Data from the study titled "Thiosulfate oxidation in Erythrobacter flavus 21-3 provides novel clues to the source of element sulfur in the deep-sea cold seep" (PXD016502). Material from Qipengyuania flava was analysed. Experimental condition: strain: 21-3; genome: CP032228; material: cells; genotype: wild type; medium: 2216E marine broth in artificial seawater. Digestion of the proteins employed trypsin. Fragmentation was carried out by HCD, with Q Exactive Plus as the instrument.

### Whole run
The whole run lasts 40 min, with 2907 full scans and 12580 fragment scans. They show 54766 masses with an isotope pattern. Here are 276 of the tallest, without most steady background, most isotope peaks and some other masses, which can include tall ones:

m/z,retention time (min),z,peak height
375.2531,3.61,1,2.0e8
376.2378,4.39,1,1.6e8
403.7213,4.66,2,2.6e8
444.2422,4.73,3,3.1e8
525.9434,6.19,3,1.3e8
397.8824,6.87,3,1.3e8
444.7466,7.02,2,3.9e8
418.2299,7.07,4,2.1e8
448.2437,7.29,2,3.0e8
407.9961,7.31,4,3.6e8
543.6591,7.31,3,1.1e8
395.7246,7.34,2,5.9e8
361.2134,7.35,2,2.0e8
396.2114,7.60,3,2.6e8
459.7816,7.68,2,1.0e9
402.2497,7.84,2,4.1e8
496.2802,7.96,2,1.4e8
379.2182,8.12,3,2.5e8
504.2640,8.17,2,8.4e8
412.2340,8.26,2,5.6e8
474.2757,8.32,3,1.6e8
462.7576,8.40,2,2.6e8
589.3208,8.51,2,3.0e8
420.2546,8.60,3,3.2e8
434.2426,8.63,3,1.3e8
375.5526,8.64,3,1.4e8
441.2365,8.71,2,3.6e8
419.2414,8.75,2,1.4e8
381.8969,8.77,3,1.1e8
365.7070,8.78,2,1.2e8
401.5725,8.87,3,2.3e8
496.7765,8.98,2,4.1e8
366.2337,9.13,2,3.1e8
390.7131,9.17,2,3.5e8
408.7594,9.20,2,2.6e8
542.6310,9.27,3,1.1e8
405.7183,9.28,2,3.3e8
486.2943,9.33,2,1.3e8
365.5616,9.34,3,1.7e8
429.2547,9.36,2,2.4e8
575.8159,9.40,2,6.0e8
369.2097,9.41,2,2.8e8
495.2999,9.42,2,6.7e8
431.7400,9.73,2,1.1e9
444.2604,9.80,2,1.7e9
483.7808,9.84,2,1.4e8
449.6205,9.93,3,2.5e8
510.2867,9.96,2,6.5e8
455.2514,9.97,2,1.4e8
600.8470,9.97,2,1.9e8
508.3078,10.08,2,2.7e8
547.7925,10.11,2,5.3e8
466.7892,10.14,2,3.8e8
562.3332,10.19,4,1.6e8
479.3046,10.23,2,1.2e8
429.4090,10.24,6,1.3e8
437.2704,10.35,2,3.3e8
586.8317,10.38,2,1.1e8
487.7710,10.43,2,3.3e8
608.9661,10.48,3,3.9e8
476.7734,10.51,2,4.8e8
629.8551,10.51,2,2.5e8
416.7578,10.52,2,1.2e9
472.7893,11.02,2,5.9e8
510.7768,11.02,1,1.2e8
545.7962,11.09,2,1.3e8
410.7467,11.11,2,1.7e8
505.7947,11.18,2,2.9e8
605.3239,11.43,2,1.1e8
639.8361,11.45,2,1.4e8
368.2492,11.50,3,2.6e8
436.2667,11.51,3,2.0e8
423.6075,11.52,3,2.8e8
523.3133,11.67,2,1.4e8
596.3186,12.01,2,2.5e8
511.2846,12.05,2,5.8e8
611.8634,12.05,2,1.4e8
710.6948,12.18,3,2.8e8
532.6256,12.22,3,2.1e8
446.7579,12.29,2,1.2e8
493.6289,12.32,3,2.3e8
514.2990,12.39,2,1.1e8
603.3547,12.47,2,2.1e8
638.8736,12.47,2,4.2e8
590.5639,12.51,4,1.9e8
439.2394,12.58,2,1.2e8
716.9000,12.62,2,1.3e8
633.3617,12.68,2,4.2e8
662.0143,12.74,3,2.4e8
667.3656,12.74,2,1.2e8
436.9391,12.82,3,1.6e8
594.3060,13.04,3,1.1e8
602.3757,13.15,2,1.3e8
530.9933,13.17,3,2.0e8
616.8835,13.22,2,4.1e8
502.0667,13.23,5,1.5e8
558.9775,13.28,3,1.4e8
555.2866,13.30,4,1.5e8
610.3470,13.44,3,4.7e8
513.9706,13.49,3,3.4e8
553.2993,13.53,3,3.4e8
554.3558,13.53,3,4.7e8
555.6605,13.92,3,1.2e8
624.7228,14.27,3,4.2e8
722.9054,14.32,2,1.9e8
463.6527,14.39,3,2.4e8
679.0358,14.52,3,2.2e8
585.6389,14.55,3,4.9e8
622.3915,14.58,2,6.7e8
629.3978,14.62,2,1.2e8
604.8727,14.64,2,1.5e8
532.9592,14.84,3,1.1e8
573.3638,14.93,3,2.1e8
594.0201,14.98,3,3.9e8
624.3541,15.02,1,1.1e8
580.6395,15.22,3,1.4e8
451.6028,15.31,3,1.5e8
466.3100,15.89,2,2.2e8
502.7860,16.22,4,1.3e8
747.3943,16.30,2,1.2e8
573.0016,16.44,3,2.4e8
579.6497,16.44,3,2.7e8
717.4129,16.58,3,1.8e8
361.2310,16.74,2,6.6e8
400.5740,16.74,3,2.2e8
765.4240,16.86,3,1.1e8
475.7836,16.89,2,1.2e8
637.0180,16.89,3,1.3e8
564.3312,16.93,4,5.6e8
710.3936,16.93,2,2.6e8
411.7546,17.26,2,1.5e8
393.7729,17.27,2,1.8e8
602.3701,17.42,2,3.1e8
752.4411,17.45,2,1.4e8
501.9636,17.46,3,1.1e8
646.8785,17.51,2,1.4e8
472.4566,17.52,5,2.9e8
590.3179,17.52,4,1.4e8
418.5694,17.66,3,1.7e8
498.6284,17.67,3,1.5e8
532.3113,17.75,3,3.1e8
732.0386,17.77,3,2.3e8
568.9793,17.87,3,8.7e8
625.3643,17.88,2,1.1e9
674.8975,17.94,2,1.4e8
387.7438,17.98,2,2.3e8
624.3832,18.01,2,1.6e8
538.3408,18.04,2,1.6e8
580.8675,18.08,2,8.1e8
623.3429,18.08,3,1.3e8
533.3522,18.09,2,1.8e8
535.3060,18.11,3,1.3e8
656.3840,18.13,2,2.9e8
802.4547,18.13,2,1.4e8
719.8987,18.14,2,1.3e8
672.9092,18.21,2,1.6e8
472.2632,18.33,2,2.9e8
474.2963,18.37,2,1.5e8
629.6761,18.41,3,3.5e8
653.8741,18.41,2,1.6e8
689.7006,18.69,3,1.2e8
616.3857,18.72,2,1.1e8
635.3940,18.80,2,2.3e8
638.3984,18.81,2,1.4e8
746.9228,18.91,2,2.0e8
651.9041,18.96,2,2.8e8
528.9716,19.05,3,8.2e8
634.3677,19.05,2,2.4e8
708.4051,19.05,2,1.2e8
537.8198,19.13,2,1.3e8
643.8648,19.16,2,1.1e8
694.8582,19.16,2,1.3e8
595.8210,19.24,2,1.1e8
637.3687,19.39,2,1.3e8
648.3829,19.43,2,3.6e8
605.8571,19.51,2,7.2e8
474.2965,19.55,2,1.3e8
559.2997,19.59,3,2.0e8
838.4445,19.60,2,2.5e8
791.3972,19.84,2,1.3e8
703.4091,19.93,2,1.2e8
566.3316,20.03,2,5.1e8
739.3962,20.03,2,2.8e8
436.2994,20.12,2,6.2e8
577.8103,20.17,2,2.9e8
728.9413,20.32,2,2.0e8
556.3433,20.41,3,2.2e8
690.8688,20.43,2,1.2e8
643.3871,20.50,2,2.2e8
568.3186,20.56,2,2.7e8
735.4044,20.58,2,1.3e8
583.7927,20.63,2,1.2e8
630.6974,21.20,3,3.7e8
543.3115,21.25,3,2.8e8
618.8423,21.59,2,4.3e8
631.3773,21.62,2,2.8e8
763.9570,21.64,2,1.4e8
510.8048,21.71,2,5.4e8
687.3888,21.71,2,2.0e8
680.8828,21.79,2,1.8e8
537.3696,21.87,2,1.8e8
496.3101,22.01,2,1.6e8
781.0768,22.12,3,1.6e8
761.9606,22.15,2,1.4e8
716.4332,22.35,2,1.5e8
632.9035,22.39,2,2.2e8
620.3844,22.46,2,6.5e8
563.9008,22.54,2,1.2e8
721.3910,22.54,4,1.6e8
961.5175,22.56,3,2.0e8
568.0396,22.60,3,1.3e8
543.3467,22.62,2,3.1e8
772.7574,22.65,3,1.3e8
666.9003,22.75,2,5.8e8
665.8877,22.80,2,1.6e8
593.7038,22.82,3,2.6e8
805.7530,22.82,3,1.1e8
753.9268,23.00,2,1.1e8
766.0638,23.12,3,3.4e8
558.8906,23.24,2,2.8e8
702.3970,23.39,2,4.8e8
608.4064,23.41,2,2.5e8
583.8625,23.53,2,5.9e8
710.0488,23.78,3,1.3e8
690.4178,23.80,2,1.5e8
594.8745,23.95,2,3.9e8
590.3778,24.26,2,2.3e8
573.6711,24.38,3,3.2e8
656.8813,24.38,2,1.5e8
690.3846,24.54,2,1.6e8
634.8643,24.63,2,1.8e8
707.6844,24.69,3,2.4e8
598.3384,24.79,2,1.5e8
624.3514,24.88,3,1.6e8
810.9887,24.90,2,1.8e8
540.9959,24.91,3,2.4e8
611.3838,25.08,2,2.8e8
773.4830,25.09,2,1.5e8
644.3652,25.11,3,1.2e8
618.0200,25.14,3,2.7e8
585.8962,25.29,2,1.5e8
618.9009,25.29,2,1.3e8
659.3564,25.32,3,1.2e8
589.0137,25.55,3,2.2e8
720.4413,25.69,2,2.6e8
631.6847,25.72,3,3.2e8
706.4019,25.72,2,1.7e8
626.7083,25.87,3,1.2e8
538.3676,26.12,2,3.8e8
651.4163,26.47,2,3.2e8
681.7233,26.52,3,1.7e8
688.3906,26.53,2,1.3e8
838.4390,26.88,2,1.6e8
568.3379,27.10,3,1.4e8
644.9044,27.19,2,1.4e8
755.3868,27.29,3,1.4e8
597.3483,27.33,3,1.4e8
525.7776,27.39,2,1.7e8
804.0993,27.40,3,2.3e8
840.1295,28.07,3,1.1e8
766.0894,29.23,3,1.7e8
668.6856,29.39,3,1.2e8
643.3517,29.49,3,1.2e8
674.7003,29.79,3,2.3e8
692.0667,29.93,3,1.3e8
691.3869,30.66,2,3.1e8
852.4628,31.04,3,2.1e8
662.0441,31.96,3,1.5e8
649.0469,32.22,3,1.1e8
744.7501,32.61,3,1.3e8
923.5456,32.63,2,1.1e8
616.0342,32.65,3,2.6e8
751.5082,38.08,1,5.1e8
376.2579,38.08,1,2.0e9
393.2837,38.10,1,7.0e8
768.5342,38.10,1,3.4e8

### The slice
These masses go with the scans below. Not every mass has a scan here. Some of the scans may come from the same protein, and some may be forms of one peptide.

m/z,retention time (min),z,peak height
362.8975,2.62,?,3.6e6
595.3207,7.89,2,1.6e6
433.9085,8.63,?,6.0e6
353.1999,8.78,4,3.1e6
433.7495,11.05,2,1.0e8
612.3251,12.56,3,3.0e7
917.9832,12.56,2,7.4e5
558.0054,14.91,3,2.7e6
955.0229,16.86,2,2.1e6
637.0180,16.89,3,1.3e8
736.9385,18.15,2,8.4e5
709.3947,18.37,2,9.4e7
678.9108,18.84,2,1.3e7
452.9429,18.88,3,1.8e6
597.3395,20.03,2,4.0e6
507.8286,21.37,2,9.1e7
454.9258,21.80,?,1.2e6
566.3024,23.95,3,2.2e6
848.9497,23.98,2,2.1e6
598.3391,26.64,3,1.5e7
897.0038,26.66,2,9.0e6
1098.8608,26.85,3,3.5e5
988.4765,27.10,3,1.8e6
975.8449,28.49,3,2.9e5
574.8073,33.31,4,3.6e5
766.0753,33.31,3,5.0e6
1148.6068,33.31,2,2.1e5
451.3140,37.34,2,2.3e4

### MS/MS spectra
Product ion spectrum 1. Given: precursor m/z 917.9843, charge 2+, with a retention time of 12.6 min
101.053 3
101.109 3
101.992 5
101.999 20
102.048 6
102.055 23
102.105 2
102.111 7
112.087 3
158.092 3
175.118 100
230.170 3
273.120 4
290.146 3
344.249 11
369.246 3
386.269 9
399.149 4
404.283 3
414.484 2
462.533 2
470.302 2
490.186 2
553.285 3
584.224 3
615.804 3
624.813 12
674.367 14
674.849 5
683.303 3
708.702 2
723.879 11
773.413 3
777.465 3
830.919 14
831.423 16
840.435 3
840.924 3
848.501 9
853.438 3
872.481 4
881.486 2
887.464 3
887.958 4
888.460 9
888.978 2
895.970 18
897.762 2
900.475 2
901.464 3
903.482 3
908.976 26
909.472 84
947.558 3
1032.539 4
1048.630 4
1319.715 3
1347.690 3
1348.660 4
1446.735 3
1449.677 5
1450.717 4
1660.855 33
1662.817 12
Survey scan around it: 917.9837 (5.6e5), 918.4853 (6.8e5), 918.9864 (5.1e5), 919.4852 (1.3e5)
Hits: {"[TMT6plex]-RTGVC[Carbamidomethyl]GATESVVVDR": 0.99}
Ion assignments:
175.12: y1+
909.47: precursor-NH3++
1660.86: b14+
908.98: precursor-H2O++
102.06: immonium E
831.42: b14++ isotope
830.92: b14++
624.81: b10++
723.88: b12++
386.27: b1+
1449.68: y14+
273.12: y2-NH3+
1348.66: y13+
1032.54: b8+
1347.69: b11+
230.17: intact tag
158.09: y1-NH3+
290.15: y2+
1446.74: b12+
773.41: b13++
615.80: b10-H2O++
112.09: immonium R-NH3

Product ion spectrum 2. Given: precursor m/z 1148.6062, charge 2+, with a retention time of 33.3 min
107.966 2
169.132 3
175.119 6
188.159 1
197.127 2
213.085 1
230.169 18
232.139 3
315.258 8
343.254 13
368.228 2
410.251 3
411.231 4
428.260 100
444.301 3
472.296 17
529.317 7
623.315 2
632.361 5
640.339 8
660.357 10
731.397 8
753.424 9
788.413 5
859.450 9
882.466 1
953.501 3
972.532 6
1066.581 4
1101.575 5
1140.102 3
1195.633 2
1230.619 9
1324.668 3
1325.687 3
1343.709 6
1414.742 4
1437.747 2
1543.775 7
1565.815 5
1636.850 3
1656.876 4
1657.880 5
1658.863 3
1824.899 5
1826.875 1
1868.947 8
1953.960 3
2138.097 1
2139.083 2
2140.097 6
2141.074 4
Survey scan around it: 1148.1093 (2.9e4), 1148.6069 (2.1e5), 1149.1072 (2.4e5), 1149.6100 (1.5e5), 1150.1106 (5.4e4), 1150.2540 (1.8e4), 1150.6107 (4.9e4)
Hits: {"[TMT6plex]-IEGMAGALEEIAELPDPVGR": 0.99}
Ion assignments:
428.26: y4+
230.17: intact tag
472.30: b2+
343.25: b1+
660.36: b4+
859.45: b7+
753.42: y7+
1230.62: b10+
731.40: b5+
1868.95: b16+
640.34: y6+
315.26: a1+
529.32: b3+
1543.78: b13+
972.53: b8+
175.12: y1+
1343.71: b11+
788.41: b6+
1657.88: b14+ isotope
632.36: a4+
1101.58: b9+
1824.90: y18+
1565.82: y15+
1414.74: b12+
411.23: y4-NH3+
1656.88: b14+
1066.58: y10+
410.25: y4-H2O+
444.30: a2+
1636.85: y16+
953.50: y9+
1324.67: y12+
1953.96: y19+
169.13: int. PV-CO
1140.10: precursor-NH3++
232.14: y2+
1325.69: b11-H2O+
1437.75: y13+
623.32: y6-NH3+
1195.63: y11+
197.13: int. PV
882.47: y8+
213.09: int. PD

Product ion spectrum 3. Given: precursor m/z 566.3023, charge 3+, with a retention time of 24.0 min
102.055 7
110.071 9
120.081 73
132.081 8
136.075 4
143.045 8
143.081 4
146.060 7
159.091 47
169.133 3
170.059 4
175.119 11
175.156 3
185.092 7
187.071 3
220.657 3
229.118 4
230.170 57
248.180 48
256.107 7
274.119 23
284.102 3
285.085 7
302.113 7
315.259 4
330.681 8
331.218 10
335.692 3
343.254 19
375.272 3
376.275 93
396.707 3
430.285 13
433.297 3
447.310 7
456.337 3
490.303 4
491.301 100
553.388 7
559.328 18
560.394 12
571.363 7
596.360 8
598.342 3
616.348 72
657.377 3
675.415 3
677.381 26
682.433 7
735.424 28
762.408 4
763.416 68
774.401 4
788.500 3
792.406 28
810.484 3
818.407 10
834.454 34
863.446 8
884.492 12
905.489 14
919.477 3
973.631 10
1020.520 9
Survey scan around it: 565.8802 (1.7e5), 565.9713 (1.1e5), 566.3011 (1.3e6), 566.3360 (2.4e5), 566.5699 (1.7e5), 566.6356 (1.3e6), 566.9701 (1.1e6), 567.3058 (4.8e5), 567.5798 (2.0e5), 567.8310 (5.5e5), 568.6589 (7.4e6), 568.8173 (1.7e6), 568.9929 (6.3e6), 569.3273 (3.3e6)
Hits: {"[TMT6plex]-TVEGFAAN[Deamidated]WDK[TMT6plex]": 0.99}
Ion assignments:
491.30: y2+
376.28: y1+
120.08: immonium F
616.35: b4+
763.42: b5+
230.17: intact tag
159.09: immonium W
834.45: b6+
792.41: y4+
735.42: a5+
677.38: y3+
274.12: int. N[Deamidated]W-CO
559.33: b3+
905.49: b7+
430.29: b2+
331.22: b1+
1020.52: b8+
863.45: y5+
330.68: y3-NH3++
302.11: int. N[Deamidated]W
102.06: immonium E
143.08: int. AA
229.12: int. VE
774.40: y4-H2O+
598.34: b4-H2O+
187.07: int. EG
396.71: y4++

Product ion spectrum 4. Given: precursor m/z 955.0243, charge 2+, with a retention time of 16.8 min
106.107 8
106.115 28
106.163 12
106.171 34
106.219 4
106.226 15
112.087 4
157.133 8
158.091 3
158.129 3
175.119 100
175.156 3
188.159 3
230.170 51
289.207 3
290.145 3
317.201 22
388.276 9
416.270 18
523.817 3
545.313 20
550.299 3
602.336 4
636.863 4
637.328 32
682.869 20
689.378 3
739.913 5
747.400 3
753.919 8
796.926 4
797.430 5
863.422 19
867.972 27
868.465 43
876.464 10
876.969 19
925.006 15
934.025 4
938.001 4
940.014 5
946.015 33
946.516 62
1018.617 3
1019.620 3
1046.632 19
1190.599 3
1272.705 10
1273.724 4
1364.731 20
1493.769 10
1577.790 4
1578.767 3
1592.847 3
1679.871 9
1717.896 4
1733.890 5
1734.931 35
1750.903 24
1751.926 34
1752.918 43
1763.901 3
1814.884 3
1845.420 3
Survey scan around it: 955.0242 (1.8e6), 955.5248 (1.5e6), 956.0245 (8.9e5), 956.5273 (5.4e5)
Hits: {"[TMT6plex]-SVEGSK[TMT6plex]PESFIDR": 0.99}
Ion assignments:
175.12: y1+
946.52: precursor-NH3++
230.17: intact tag
1734.93: b12+
946.02: precursor-H2O++
637.33: y5+
867.97: b12++
317.20: b1+
545.31: b3+
682.87: y10++
1364.73: y10+
1046.63: b6+
863.42: y7+
416.27: b2+
1272.71: b8+
1493.77: y11+
388.28: a2+
753.92: b10++
797.43: y12++ isotope
112.09: immonium R-NH3
796.93: y12++
602.34: b4+
1717.90: b12-NH3+
636.86: b8++
550.30: y4+
523.82: b6++
289.21: a1+
1592.85: y12+
290.15: y2+
747.40: y11++
158.09: y1-NH3+
689.38: b5+

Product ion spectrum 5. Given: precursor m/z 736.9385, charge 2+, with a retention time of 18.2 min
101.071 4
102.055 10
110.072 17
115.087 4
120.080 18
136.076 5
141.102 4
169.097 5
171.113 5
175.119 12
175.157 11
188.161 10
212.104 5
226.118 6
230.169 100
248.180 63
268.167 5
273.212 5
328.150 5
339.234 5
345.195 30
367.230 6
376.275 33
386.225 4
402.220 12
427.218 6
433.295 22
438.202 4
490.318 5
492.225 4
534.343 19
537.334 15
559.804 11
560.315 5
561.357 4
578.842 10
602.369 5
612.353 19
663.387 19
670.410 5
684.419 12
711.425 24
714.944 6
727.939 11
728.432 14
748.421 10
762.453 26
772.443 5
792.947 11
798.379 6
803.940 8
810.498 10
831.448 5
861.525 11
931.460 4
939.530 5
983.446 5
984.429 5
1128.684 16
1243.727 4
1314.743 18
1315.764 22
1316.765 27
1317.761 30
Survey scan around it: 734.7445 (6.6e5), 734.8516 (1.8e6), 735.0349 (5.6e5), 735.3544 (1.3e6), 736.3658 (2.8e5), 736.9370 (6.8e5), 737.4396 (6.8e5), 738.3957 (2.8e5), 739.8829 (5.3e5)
Hits: {"[TMT6plex]-DGPLVVETGK[TMT6plex]": 0.99}
Ion assignments:
230.17: intact tag
376.28: y1+
345.20: b1+
762.45: y5+
711.43: b5+
433.30: y2+
663.39: y4+
612.35: b4+
534.34: y3+
1128.68: y9+
728.43: precursor-NH3++
402.22: b2+
727.94: precursor-H2O++
861.53: y6+
810.50: b6+
102.06: immonium E
268.17: int. GPL
939.53: b7+

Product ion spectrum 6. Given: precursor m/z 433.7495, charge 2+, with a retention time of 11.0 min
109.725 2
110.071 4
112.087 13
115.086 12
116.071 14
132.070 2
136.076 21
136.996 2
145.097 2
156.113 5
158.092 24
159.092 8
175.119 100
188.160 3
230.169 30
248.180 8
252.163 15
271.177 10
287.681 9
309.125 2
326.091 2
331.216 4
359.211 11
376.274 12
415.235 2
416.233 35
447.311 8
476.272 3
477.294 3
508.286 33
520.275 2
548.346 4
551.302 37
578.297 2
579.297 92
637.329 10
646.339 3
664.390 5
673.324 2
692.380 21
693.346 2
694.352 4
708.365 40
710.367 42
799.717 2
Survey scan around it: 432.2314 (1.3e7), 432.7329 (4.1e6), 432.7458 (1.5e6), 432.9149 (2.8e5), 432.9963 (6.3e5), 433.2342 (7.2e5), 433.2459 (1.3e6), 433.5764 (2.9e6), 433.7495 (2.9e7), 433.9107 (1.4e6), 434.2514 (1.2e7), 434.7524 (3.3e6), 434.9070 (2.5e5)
Hits: none found

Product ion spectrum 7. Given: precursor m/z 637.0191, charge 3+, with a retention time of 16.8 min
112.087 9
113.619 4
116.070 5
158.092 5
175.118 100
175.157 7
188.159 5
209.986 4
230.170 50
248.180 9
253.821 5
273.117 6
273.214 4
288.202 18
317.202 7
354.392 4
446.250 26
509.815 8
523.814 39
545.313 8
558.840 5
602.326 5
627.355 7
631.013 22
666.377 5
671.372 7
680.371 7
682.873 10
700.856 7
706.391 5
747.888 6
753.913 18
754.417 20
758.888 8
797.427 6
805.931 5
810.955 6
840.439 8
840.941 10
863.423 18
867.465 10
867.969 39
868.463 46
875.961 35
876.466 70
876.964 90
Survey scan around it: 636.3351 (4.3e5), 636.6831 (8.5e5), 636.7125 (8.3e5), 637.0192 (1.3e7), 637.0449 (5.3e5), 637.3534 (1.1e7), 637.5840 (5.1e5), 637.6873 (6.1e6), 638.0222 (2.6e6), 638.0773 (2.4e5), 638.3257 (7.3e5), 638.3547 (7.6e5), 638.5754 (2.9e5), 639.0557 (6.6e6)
The same neutral mass as scan 4, at another charge and at about the same time. The peaks in common include scan 4's b3+, b4+, b6++, b10++, b12++, y1+, y7+ and y10++.
Hits: {"[TMT6plex]-SVEGSK[TMT6plex]PESFIDR": 0.98}
Ion assignments:
175.12: y1+
230.17: intact tag
867.97: b12++
523.81: b6++
631.01: precursor-H2O+++
754.42: b10++ isotope
863.42: y7+
753.91: b10++
682.87: y10++
112.09: immonium R-NH3
545.31: b3+
680.37: b9++
671.37: b9-H2O++
317.20: b1+
273.12: y2-NH3+
158.09: y1-NH3+
602.33: b4+

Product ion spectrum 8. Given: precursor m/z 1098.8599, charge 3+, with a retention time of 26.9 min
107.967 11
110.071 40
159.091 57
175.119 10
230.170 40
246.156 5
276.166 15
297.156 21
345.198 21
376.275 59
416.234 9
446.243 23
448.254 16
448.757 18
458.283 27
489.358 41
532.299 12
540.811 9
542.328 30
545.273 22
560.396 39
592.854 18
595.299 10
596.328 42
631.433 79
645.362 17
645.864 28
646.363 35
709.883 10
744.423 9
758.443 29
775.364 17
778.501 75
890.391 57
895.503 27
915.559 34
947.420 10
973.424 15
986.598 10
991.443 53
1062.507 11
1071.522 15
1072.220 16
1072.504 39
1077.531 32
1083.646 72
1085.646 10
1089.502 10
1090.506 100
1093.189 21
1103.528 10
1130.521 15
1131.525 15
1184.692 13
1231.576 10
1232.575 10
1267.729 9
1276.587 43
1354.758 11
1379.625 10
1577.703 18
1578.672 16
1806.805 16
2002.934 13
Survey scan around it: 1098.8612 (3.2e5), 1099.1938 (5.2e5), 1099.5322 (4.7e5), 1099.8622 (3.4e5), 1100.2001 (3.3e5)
Hits: {"[TMT6plex]-DAETEDTVWWDNNASM[Oxidation]TPAHFAALK[TMT6plex]": 0.99}
Ion assignments:
1090.51: b8+
631.43: y4+
778.50: y5+
1083.65: y8+
376.28: y1+
890.39: b6+
159.09: immonium W
991.44: b7+
1276.59: b9+
489.36: y2+
230.17: intact tag
110.07: immonium H
1072.50: b8-H2O+
560.40: y3+
915.56: y6+
1077.53: precursor-CH4SO+++
542.33: y8++
458.28: y6++
545.27: b3+
1093.19: precursor-NH3+++
345.20: b1+
592.85: y9++
1577.70: b11+
775.36: b5+
973.42: b7-H2O+
1184.69: y9+
1062.51: a8+
1354.76: y11-CH4SO+
709.88: y11++
595.30: int. PAHFAA
986.60: y7+
1267.73: y10-CH4SO+
416.23: b2+

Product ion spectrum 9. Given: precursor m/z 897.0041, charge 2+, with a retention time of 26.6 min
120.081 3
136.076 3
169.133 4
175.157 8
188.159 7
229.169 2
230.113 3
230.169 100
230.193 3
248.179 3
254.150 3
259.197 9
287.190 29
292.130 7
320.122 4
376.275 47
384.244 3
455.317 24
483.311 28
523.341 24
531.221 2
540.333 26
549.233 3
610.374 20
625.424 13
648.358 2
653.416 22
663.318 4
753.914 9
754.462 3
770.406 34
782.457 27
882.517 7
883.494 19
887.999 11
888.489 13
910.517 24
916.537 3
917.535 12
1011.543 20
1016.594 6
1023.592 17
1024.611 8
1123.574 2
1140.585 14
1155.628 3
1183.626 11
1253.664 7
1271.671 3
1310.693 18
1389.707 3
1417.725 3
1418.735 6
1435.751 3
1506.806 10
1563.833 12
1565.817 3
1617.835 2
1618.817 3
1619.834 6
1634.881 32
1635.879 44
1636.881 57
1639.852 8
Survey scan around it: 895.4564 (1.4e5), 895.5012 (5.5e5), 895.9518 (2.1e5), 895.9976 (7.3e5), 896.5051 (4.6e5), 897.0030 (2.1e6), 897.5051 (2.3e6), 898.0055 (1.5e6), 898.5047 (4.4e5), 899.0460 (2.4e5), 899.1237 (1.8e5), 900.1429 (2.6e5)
Hits: {"[TMT6plex]-GPVGLEQLC[Carbamidomethyl]SFK[TMT6plex]": 0.99}
Ion assignments:
230.17: intact tag
376.28: y1+
770.41: y4+
287.19: b1+
483.31: b3+
782.46: b6+
540.33: b4+
910.52: b7+
455.32: a3+
523.34: y2+
653.42: b5+
610.37: y3+
1011.54: y6+
883.49: y5+
1310.69: y9+
1023.59: b8+
1140.59: y7+
625.42: a5+
888.49: precursor-NH3++
1183.63: b9+
888.00: precursor-H2O++
1506.81: y11+
259.20: a1+
753.91: y11++
882.52: a7+
1253.66: y8+
254.15: int. PVG
754.46: a6+
120.08: immonium F
1417.73: b11+
384.24: b2+
1155.63: a9+
531.22: int. EQLC[Carbamidomethyl]
1123.57: y7-NH3+

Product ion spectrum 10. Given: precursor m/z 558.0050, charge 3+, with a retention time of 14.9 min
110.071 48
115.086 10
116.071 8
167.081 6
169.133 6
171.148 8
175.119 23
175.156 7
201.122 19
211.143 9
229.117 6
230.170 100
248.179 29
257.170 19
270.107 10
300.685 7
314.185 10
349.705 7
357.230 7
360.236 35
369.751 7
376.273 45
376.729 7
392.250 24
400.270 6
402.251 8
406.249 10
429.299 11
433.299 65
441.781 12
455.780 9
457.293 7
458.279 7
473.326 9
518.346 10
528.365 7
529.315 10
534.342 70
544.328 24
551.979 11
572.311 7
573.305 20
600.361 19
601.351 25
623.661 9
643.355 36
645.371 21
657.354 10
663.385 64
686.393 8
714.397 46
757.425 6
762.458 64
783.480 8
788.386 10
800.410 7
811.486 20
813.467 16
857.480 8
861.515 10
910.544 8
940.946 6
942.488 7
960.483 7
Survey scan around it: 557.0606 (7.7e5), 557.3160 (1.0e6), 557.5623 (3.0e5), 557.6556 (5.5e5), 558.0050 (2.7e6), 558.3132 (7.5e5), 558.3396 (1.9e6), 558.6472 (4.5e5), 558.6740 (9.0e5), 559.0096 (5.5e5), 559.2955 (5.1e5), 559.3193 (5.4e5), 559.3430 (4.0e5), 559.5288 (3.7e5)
Compared with scan 5, this peptide measures about 199.13 Da heavier. Recurring here: scan 5's y1+, y2+, y3+, y4+, y5+ and y6+. Shifted by that mass: that scan's b1+ to 544.33 (b3+ here), b2+ to 601.35 (b4+ here), b4+ to 811.49 (b6+ here), b5+ to 910.54 (b7+ here).
Hits: {"AK[TMT6plex]DGPLVVETGK[TMT6plex]": 0.99}
Ion assignments:
230.17: intact tag
534.34: y3+
433.30: y2+
663.39: y4+
762.46: y5+
376.27: y1+
601.35: b4+
544.33: b3+
645.37: y4-H2O+
811.49: b6+
429.30: b2+
270.11: int. DGP
861.52: y6+
406.25: b6++
455.78: b7++
910.54: b7+
349.71: b5++

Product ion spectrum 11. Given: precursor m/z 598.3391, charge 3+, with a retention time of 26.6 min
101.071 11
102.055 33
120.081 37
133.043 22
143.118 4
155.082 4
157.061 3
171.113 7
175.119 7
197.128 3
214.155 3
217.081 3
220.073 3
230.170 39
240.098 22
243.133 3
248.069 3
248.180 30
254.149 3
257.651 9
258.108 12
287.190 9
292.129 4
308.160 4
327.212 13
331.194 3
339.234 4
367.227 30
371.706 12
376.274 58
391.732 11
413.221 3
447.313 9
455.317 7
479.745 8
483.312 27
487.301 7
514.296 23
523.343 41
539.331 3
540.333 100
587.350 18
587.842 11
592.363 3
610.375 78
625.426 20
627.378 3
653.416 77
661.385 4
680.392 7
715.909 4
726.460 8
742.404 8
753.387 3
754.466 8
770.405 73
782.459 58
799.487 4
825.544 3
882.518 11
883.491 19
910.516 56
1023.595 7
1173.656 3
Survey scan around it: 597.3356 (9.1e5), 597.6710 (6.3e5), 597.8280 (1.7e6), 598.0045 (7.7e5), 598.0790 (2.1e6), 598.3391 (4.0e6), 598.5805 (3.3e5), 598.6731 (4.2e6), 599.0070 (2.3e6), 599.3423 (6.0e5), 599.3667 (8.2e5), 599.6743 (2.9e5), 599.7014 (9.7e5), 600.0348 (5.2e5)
Same neutral mass as scan 9, at another charge and at about the same time. The peaks in common include scan 9's b6+, b7+, b8+, y1+, y2+, y3+, y4+ and y5+.
Hits: {"[TMT6plex]-GPVGLEQLC[Carbamidomethyl]SFK[TMT6plex]": 0.99}
Ion assignments:
540.33: b4+
610.38: y3+
653.42: b5+
770.41: y4+
376.27: y1+
782.46: b6+
910.52: b7+
523.34: y2+
230.17: intact tag
120.08: immonium F
102.06: immonium E
483.31: b3+
133.04: immonium C(cam)
240.10: int. EQ-H2O
625.43: a5+
883.49: y5+
258.11: int. EQ
882.52: a7+
101.07: immonium Q
287.19: b1+
754.47: a6+
455.32: a3+
171.11: int. GL
1023.60: b8+
143.12: int. GL-CO
197.13: int. PV
592.36: y3-H2O+
220.07: int. C[Carbamidomethyl]S-CO
254.15: int. PVG
248.07: int. C[Carbamidomethyl]S
243.13: int. LE

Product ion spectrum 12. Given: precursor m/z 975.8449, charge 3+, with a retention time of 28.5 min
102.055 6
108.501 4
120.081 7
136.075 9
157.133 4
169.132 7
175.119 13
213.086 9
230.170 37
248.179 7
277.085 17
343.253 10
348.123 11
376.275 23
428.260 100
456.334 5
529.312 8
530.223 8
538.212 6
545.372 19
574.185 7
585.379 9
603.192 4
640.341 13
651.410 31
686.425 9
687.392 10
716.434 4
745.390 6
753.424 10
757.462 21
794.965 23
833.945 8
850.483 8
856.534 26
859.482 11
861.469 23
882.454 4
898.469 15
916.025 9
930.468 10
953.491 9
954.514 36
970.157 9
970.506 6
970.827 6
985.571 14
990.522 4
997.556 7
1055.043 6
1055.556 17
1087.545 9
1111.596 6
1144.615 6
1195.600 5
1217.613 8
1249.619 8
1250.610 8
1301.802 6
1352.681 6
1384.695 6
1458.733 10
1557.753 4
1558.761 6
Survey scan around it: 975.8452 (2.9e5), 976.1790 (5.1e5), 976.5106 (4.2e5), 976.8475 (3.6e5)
Relative to scan 2, the neutral mass is about 629.32 Da heavier. Recurring here: that scan's b1+, y1+, y4+, y6+, y7+, y8+ and y9+.
Hits: {"[TMT6plex]-LTQDRIEGM[Oxidation]AGALEEIAELPDPVGR": 0.90}
Ion assignments:
428.26: y4+
230.17: intact tag
954.51: precursor-CH4SO+++
640.34: y6+
175.12: y1+
753.42: y7+
930.47: b15++
687.39: b4+
343.25: b1+
970.16: precursor-NH3+++
953.49: y9+
1249.62: b21++
102.06: immonium E
882.45: y8+

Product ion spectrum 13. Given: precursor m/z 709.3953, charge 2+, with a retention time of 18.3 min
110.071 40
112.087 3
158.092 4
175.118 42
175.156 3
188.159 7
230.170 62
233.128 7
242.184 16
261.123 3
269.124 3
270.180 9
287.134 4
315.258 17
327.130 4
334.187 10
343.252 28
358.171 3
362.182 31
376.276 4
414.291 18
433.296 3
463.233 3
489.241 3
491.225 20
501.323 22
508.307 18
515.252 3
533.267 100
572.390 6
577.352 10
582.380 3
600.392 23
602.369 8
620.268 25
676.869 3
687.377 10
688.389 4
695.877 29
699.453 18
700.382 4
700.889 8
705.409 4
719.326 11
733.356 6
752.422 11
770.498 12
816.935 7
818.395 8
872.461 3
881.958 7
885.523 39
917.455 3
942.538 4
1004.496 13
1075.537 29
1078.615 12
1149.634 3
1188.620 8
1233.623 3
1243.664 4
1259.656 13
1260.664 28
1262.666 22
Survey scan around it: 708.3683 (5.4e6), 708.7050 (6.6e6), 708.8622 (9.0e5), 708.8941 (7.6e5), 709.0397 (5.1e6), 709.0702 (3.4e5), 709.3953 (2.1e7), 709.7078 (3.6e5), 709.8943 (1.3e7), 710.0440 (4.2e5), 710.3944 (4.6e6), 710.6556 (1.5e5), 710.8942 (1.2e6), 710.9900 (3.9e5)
Hits: {"[TMT6plex]-LASVVADGTAER": 0.99}
Ion assignments:
533.27: y5+
230.17: intact tag
175.12: y1+
885.52: b7+
1075.54: y11+
343.25: b1+
600.39: b4+
501.32: b3+
699.45: b5+
414.29: b2+
315.26: a1+
1004.50: y10+
770.50: b6+
719.33: y7+
270.18: int. VVA
700.89: precursor-NH3++
818.40: y8+
158.09: y1-NH3+
942.54: b8+
287.13: y2-NH3+
700.38: precursor-H2O++
1243.66: b11+
917.46: y9+
582.38: b4-H2O+
358.17: y3-NH3+
112.09: immonium R-NH3
515.25: y5-H2O+

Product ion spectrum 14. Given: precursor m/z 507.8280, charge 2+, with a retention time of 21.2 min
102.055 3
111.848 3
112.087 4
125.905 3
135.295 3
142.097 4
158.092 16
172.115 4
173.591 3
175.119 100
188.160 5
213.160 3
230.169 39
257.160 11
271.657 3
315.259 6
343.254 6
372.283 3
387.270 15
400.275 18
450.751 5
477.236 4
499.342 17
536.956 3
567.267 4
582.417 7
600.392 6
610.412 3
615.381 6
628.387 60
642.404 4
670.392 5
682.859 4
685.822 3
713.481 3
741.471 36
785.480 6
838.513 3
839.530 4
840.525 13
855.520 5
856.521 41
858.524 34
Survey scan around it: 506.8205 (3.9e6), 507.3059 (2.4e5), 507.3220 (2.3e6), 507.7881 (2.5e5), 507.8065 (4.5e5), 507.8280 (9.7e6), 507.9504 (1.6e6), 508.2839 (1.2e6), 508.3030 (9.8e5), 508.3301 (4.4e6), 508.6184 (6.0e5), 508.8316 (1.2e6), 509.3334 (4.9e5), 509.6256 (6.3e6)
Hits: {"[TMT6plex]-GLVELVR": 0.55}
Ion assignments:
175.12: y1+
628.39: b4+
230.17: intact tag
741.47: b5+
400.28: b2+
499.34: b3+
158.09: y1-NH3+
387.27: y3+
257.16: y2-NH3+
600.39: a4+
615.38: y5+
112.09: immonium R-NH3
372.28: a2+
213.16: int. LV
102.06: immonium E

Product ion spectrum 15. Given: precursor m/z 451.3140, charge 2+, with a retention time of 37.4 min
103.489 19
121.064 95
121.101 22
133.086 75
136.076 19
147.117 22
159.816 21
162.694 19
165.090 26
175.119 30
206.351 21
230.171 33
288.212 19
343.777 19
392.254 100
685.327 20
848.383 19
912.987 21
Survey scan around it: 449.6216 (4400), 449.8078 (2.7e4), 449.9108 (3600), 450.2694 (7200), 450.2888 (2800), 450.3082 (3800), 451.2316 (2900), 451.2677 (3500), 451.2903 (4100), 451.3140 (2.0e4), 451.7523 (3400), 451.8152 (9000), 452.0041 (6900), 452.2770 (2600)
Hits: no reliable match

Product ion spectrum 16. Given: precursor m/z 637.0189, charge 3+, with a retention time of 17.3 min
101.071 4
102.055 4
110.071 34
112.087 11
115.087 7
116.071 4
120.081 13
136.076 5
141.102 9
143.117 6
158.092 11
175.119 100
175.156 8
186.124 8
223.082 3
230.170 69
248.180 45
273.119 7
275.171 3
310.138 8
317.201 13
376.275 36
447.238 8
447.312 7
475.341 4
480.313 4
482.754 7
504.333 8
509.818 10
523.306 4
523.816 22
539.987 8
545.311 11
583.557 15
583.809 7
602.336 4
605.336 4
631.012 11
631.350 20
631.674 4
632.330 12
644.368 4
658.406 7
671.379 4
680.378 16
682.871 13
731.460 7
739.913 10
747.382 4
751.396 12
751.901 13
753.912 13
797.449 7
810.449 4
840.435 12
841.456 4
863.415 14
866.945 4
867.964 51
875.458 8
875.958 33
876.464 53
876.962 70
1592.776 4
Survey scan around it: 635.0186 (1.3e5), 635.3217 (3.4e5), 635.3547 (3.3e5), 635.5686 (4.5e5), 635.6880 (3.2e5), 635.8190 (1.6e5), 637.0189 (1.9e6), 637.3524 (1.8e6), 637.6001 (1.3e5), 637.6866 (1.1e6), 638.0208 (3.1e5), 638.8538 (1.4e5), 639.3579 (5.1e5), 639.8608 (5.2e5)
Same precursor as scan 7. Recurring here: that scan's b4+, b6++, b9++, b10++, b12++, y1+, y7+ and y10++.
Hits: {"[TMT6plex]-SVEGSK[TMT6plex]PESFIDR": 0.99}
Ion assignments:
175.12: y1+
230.17: intact tag
867.96: b12++
523.82: b6++
631.35: precursor-NH3+++
680.38: b9++
863.42: y7+
317.20: b1+
682.87: y10++
120.08: immonium F
753.91: b10++
545.31: b3+
158.09: y1-NH3+
112.09: immonium R-NH3
631.01: precursor-H2O+++
273.12: y2-NH3+
102.06: immonium E
671.38: b9-H2O++
810.45: b11++
602.34: b4+
747.38: y11++

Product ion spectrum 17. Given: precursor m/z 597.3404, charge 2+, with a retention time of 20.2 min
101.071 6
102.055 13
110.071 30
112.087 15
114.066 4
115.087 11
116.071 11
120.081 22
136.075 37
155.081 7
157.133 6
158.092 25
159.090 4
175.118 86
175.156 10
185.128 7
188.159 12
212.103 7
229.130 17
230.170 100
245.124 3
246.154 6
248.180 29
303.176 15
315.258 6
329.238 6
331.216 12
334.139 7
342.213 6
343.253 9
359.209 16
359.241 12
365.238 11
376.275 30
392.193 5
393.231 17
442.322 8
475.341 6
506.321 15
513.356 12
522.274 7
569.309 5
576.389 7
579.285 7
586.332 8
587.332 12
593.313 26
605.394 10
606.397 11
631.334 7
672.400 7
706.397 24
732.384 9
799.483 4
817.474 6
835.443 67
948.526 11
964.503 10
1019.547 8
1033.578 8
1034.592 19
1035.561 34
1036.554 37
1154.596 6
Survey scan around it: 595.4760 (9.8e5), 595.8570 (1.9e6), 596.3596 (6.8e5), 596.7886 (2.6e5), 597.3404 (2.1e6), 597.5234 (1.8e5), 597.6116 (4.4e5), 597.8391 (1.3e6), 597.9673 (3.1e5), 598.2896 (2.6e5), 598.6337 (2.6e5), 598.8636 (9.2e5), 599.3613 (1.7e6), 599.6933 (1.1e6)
Hits: {"[TMT6plex]-EYALELAR": 0.99}
Ion assignments:
230.17: intact tag
175.12: y1+
835.44: b5+
136.08: immonium Y
593.31: b3+
158.09: y1-NH3+
706.40: b4+
229.13: y2-NH3+
359.21: b1+
112.09: immonium R-NH3
102.06: immonium E
331.22: a1+
359.24: y3+
948.53: b6+
1019.55: b7+
522.27: b2+
672.40: y6+
246.15: y2+
342.21: y3-NH3+

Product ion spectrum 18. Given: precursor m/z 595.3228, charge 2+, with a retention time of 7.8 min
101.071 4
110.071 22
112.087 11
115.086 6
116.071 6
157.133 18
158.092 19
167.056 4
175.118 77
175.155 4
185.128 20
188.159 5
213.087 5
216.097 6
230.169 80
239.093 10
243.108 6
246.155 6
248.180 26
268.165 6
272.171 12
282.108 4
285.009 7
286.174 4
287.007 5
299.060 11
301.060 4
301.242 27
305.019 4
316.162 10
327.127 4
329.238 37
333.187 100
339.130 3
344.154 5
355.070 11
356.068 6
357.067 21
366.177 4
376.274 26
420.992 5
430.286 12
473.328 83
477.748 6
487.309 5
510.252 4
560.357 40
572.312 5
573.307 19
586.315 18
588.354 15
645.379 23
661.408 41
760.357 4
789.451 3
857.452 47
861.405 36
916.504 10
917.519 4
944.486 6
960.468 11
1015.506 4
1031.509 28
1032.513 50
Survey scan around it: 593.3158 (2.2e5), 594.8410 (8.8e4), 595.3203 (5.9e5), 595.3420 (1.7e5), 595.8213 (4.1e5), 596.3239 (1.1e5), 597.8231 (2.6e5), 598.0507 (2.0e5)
Hits: {"[TMT6plex]-VTGTGPDSAR": 0.99}
Ion assignments:
333.19: y3+
230.17: intact tag
175.12: y1+
857.45: b7+
560.36: a4+
329.24: b1+
861.41: y9+
301.24: a1+
645.38: b5+
158.09: y1-NH3+
586.32: precursor-H2O++
588.35: b4+
430.29: b2+
112.09: immonium R-NH3
316.16: y3-NH3+
216.10: int. GTG
944.49: b8+
246.16: y2+
487.31: b3+
760.36: y8+

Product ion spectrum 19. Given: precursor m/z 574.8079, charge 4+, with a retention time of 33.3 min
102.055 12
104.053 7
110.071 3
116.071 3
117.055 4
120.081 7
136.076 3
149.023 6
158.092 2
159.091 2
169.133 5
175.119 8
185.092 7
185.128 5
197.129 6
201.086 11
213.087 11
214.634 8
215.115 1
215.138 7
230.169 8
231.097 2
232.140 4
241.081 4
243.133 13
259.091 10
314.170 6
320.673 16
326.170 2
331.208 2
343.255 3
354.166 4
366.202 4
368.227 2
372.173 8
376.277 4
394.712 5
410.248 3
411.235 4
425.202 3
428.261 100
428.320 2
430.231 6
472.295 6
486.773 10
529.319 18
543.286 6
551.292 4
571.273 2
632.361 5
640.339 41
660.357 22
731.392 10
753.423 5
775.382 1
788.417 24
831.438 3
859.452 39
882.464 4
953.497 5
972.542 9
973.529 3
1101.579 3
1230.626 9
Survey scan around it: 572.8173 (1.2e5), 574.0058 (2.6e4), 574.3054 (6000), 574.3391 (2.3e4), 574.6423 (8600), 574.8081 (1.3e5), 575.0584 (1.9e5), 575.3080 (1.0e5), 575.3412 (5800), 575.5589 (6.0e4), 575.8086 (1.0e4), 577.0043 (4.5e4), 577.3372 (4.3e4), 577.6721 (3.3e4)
The same neutral mass as scan 2, in a different charge state and at about the same time. The peaks in common include that scan's b10+, y1+, y2+, y4+, y6+, y7+, y8+ and y9+.
Hits: {"[TMT6plex]-IEGMAGALEEIAELPDPVGR": 0.99}
Ion assignments:
428.26: y4+
640.34: y6+
859.45: b7+
788.42: b6+
660.36: b4+
529.32: b3+
320.67: y6++
243.13: int. LE
102.06: immonium E
213.09: int. PD
201.09: int. AE
259.09: int. EE
731.39: b5+
1230.63: b10+
972.54: b8+
230.17: intact tag
214.63: y4++
372.17: int. LEE
175.12: y1+
215.14: int. LE-CO
185.09: int. PD-CO
104.05: immonium M
543.29: y5+
314.17: int. ALE
197.13: int. PV
472.30: b2+
953.50: y9+
753.42: y7+
185.13: int. AL
632.36: a4+
169.13: int. PV-CO
232.14: y2+
354.17: int. LEE-H2O
882.46: y8+
241.08: int. EE-H2O
411.24: y4-NH3+
1101.58: b9+
343.26: b1+
410.25: y4-H2O+
326.17: int. LPD
231.10: int. EE-CO
158.09: y1-NH3+
331.21: y3+
215.12: y2-NH3+

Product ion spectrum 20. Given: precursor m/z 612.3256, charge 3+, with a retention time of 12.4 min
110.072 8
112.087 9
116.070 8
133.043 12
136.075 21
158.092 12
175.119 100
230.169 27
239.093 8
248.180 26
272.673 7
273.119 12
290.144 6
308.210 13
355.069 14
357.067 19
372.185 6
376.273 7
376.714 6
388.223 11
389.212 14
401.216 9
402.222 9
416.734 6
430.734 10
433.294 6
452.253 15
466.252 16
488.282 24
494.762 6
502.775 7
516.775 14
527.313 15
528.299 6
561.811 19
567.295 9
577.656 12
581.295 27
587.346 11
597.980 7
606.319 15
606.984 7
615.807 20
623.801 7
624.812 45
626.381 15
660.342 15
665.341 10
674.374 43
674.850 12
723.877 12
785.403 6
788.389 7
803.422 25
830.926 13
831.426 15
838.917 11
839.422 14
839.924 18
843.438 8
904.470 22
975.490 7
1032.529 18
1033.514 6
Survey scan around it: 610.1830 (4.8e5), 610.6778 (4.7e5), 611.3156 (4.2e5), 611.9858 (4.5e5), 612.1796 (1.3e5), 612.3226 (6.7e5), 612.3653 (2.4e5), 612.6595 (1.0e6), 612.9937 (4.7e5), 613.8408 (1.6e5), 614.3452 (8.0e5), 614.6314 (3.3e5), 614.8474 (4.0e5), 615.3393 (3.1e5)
The same neutral mass as scan 1, at another charge and at about the same time. The peaks in common include scan 1's b8+, b10++, b12++, b14++, y1+ and y2+.
Hits: {"[TMT6plex]-RTGVC[Carbamidomethyl]GATESVVVDR": 0.99}
Ion assignments:
175.12: y1+
624.81: b10++
674.37: y6+
230.17: intact tag
581.30: b9++
803.42: y7+
488.28: y4+
904.47: y8+
615.81: b10-H2O++
1032.53: b8+
466.25: b7++
626.38: b4-NH3+
831.43: b14++ isotope
527.31: b3-NH3+
606.32: precursor-H2O+++
389.21: y3+
516.78: b8++
830.93: b14++
133.04: immonium C(cam)
273.12: y2-NH3+
158.09: y1-NH3+
723.88: b12++
587.35: y5+
665.34: b11-H2O++
430.73: b6++
402.22: b5++
112.09: immonium R-NH3
843.44: b6-NH3+
272.67: b3++
290.14: y2+
785.40: y7-H2O+
372.19: y3-NH3+

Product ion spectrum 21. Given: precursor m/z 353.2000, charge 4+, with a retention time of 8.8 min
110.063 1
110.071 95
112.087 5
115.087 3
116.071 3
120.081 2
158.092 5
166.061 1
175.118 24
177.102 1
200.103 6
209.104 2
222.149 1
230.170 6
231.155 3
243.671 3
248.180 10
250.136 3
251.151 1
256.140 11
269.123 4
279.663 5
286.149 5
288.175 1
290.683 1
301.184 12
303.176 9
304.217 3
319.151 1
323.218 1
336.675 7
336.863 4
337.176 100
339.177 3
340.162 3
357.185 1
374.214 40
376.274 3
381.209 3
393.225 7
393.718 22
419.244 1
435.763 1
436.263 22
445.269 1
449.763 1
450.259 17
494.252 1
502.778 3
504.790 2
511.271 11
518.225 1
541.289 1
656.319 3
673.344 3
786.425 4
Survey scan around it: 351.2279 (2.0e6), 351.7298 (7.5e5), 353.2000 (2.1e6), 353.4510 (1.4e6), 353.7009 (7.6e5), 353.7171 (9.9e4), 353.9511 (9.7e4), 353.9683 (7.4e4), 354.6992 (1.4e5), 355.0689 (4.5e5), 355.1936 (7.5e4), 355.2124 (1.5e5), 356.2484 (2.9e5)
Hits: {"[TMT6plex]-GRDDLLHAQR": 0.99}
Ion assignments:
337.18: b4++
110.07: immonium H
374.21: y3+
175.12: y1+
393.72: b5++
450.26: b6++
256.14: y4++
511.27: y4+
303.18: y2+
230.17: intact tag
200.10: int. AQ
112.09: immonium R-NH3
286.15: y2-NH3+
158.09: y1-NH3+
279.66: b3++
786.43: b5+
656.32: b4-NH3+
673.34: b4+
209.10: int. HA
222.15: b2++
357.19: y3-NH3+
251.15: int. LH
541.29: b3-NH3+

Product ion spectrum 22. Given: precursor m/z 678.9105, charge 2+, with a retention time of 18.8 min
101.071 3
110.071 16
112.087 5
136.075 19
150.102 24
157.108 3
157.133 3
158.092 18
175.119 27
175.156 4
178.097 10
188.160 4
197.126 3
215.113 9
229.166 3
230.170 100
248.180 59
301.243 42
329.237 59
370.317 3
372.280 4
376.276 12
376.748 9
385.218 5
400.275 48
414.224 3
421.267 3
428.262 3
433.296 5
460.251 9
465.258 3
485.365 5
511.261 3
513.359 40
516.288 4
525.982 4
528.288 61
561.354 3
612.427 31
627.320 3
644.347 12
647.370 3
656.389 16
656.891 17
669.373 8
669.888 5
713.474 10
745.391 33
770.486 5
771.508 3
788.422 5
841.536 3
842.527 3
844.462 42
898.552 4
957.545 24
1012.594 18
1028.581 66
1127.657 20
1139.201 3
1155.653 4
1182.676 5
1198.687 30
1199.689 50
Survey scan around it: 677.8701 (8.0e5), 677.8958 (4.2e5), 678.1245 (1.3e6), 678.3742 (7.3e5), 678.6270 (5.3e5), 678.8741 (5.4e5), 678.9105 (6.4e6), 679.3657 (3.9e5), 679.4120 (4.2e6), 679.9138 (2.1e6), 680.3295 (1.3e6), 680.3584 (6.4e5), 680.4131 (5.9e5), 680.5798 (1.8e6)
Hits: {"[TMT6plex]-VAIVTGAGGGLGR": 0.99}
Ion assignments:
230.17: intact tag
1028.58: y12+
329.24: b1+
400.28: b2+
844.46: y10+
301.24: a1+
513.36: b3+
745.39: y9+
612.43: b4+
175.12: y1+
957.55: y11+
158.09: y1-NH3+
1012.59: b10+
644.35: y8+
713.47: b5+
215.11: y2-NH3+
485.37: a3+
112.09: immonium R-NH3
385.22: y4-NH3+
516.29: y6+
898.55: b8+
372.28: a2+
157.11: y1-H2O+
627.32: y8-NH3+
841.54: b7+
414.22: y10-NH3++

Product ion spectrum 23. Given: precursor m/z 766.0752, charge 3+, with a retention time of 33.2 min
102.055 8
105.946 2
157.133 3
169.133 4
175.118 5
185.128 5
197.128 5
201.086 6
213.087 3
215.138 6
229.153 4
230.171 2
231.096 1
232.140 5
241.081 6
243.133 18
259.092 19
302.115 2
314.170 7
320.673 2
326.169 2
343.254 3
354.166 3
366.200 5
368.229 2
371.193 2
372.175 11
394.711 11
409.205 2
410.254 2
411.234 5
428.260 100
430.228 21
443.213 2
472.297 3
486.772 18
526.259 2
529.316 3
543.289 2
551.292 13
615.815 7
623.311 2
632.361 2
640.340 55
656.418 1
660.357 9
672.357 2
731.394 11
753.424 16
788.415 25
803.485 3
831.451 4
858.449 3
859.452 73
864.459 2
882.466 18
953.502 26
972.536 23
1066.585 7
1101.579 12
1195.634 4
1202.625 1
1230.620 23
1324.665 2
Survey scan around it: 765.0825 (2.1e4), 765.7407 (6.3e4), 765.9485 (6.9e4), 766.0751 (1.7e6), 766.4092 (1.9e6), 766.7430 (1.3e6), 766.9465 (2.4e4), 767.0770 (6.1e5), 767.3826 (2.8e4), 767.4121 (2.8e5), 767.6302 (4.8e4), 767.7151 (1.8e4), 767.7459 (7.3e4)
The same neutral mass as scan 19, at another charge and at about the same time. Shared peaks include that scan's y2+, y4+, y5+, y6+, y6++, y7+, y8+ and y9+.
Hits: {"[TMT6plex]-IEGMAGALEEIAELPDPVGR": 0.99}
Ion assignments:
428.26: y4+
859.45: b7+
640.34: y6+
953.50: y9+
788.42: b6+
972.54: b8+
1230.62: b10+
259.09: int. EE
243.13: int. LE
882.47: y8+
753.42: y7+
1101.58: b9+
731.39: b5+
372.18: int. LEE
660.36: b4+
102.06: immonium E
314.17: int. ALE
1066.59: y10+
241.08: int. EE-H2O
215.14: int. LE-CO
201.09: int. AE
185.13: int. AL
175.12: y1+
197.13: int. PV
232.14: y2+
411.23: y4-NH3+
831.45: a7+
1195.63: y11+
169.13: int. PV-CO
213.09: int. PD
157.13: int. AL-CO
529.32: b3+
354.17: int. LEE-H2O
472.30: b2+
343.25: b1+
623.31: y6-NH3+
864.46: y8-H2O+
543.29: y5+
1324.67: y12+
326.17: int. LPD
371.19: int. GALE
409.21: int. PDPV
230.17: intact tag
320.67: y6++
443.21: int. ALEE
632.36: a4+
526.26: y5-NH3+
1202.63: a10+
231.10: int. EE-CO

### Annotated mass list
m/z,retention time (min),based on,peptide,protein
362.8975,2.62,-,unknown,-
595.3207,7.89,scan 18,[TMT6plex]-VTGTGPDSAR,fox2
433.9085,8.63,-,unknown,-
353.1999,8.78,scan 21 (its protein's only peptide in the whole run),[TMT6plex]-GRDDLLHAQR,DUF3857 domain-containing protein (A0A5P6ND66) (rests on one peptide)
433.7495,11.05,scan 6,unknown,-
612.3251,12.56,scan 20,[TMT6plex]-RTGVC[Carbamidomethyl]GATESVVVDR,proA
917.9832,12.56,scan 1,[TMT6plex]-RTGVC[Carbamidomethyl]GATESVVVDR,proA
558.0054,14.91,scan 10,AK[TMT6plex]DGPLVVETGK[TMT6plex],pckA
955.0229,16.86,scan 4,[TMT6plex]-SVEGSK[TMT6plex]PESFIDR,proA
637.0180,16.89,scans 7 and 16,[TMT6plex]-SVEGSK[TMT6plex]PESFIDR,proA
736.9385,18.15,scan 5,[TMT6plex]-DGPLVVETGK[TMT6plex],pckA
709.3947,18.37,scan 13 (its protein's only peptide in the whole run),[TMT6plex]-LASVVADGTAER,Ribose 5-phosphate isomerase B (A0A3T1CIG5) (rests on one peptide)
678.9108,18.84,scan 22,[TMT6plex]-VAIVTGAGGGLGR,fox2
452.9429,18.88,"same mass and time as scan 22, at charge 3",[TMT6plex]-VAIVTGAGGGLGR,fox2
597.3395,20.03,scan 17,[TMT6plex]-EYALELAR,fox2
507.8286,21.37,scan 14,[TMT6plex]-GLVELVR (uncertain),"proA, if the peptide is right"
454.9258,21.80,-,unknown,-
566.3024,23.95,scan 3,[TMT6plex]-TVEGFAAN[Deamidated]WDK[TMT6plex],fox2
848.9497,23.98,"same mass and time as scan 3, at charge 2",[TMT6plex]-TVEGFAAN[Deamidated]WDK[TMT6plex],fox2
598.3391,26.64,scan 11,[TMT6plex]-GPVGLEQLC[Carbamidomethyl]SFK[TMT6plex],proA
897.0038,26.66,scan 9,[TMT6plex]-GPVGLEQLC[Carbamidomethyl]SFK[TMT6plex],proA
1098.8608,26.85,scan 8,[TMT6plex]-DAETEDTVWWDNNASM[Oxidation]TPAHFAALK[TMT6plex],pckA
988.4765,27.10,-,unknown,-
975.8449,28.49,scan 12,[TMT6plex]-LTQDRIEGM[Oxidation]AGALEEIAELPDPVGR,proA
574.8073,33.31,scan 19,[TMT6plex]-IEGMAGALEEIAELPDPVGR,proA
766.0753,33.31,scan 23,[TMT6plex]-IEGMAGALEEIAELPDPVGR,proA
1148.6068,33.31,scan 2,[TMT6plex]-IEGMAGALEEIAELPDPVGR,proA
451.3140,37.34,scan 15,unknown,-

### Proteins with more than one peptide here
- Scans 1, 2, 4, 7, 9, 11, 12, 16, 19, 20 and 23: 5 peptides of Gamma-glutamyl phosphate reductase (proA, A0A5P6ND61, Qipengyuania flava). These scans cover residues 62-74, 77-101, 258-272 and 399-410 of its 421 residues. Scan 14 may belong here too.
- Scans 3, 17, 18 and 22: 4 peptides of 3-hydroxyacyl-CoA dehydrogenase (fox2, A0A222ETF4, Qipengyuania flava). These scans cover residues 9-29, 262-272 and 299-308 of its 309 residues.
- Scans 5, 8 and 10: 3 peptides of Phosphoenolpyruvate carboxykinase (ATP) (pckA, A0A3T1CHC5, Qipengyuania flava). These scans cover residues 42-53 and 67-91 of its 532 residues.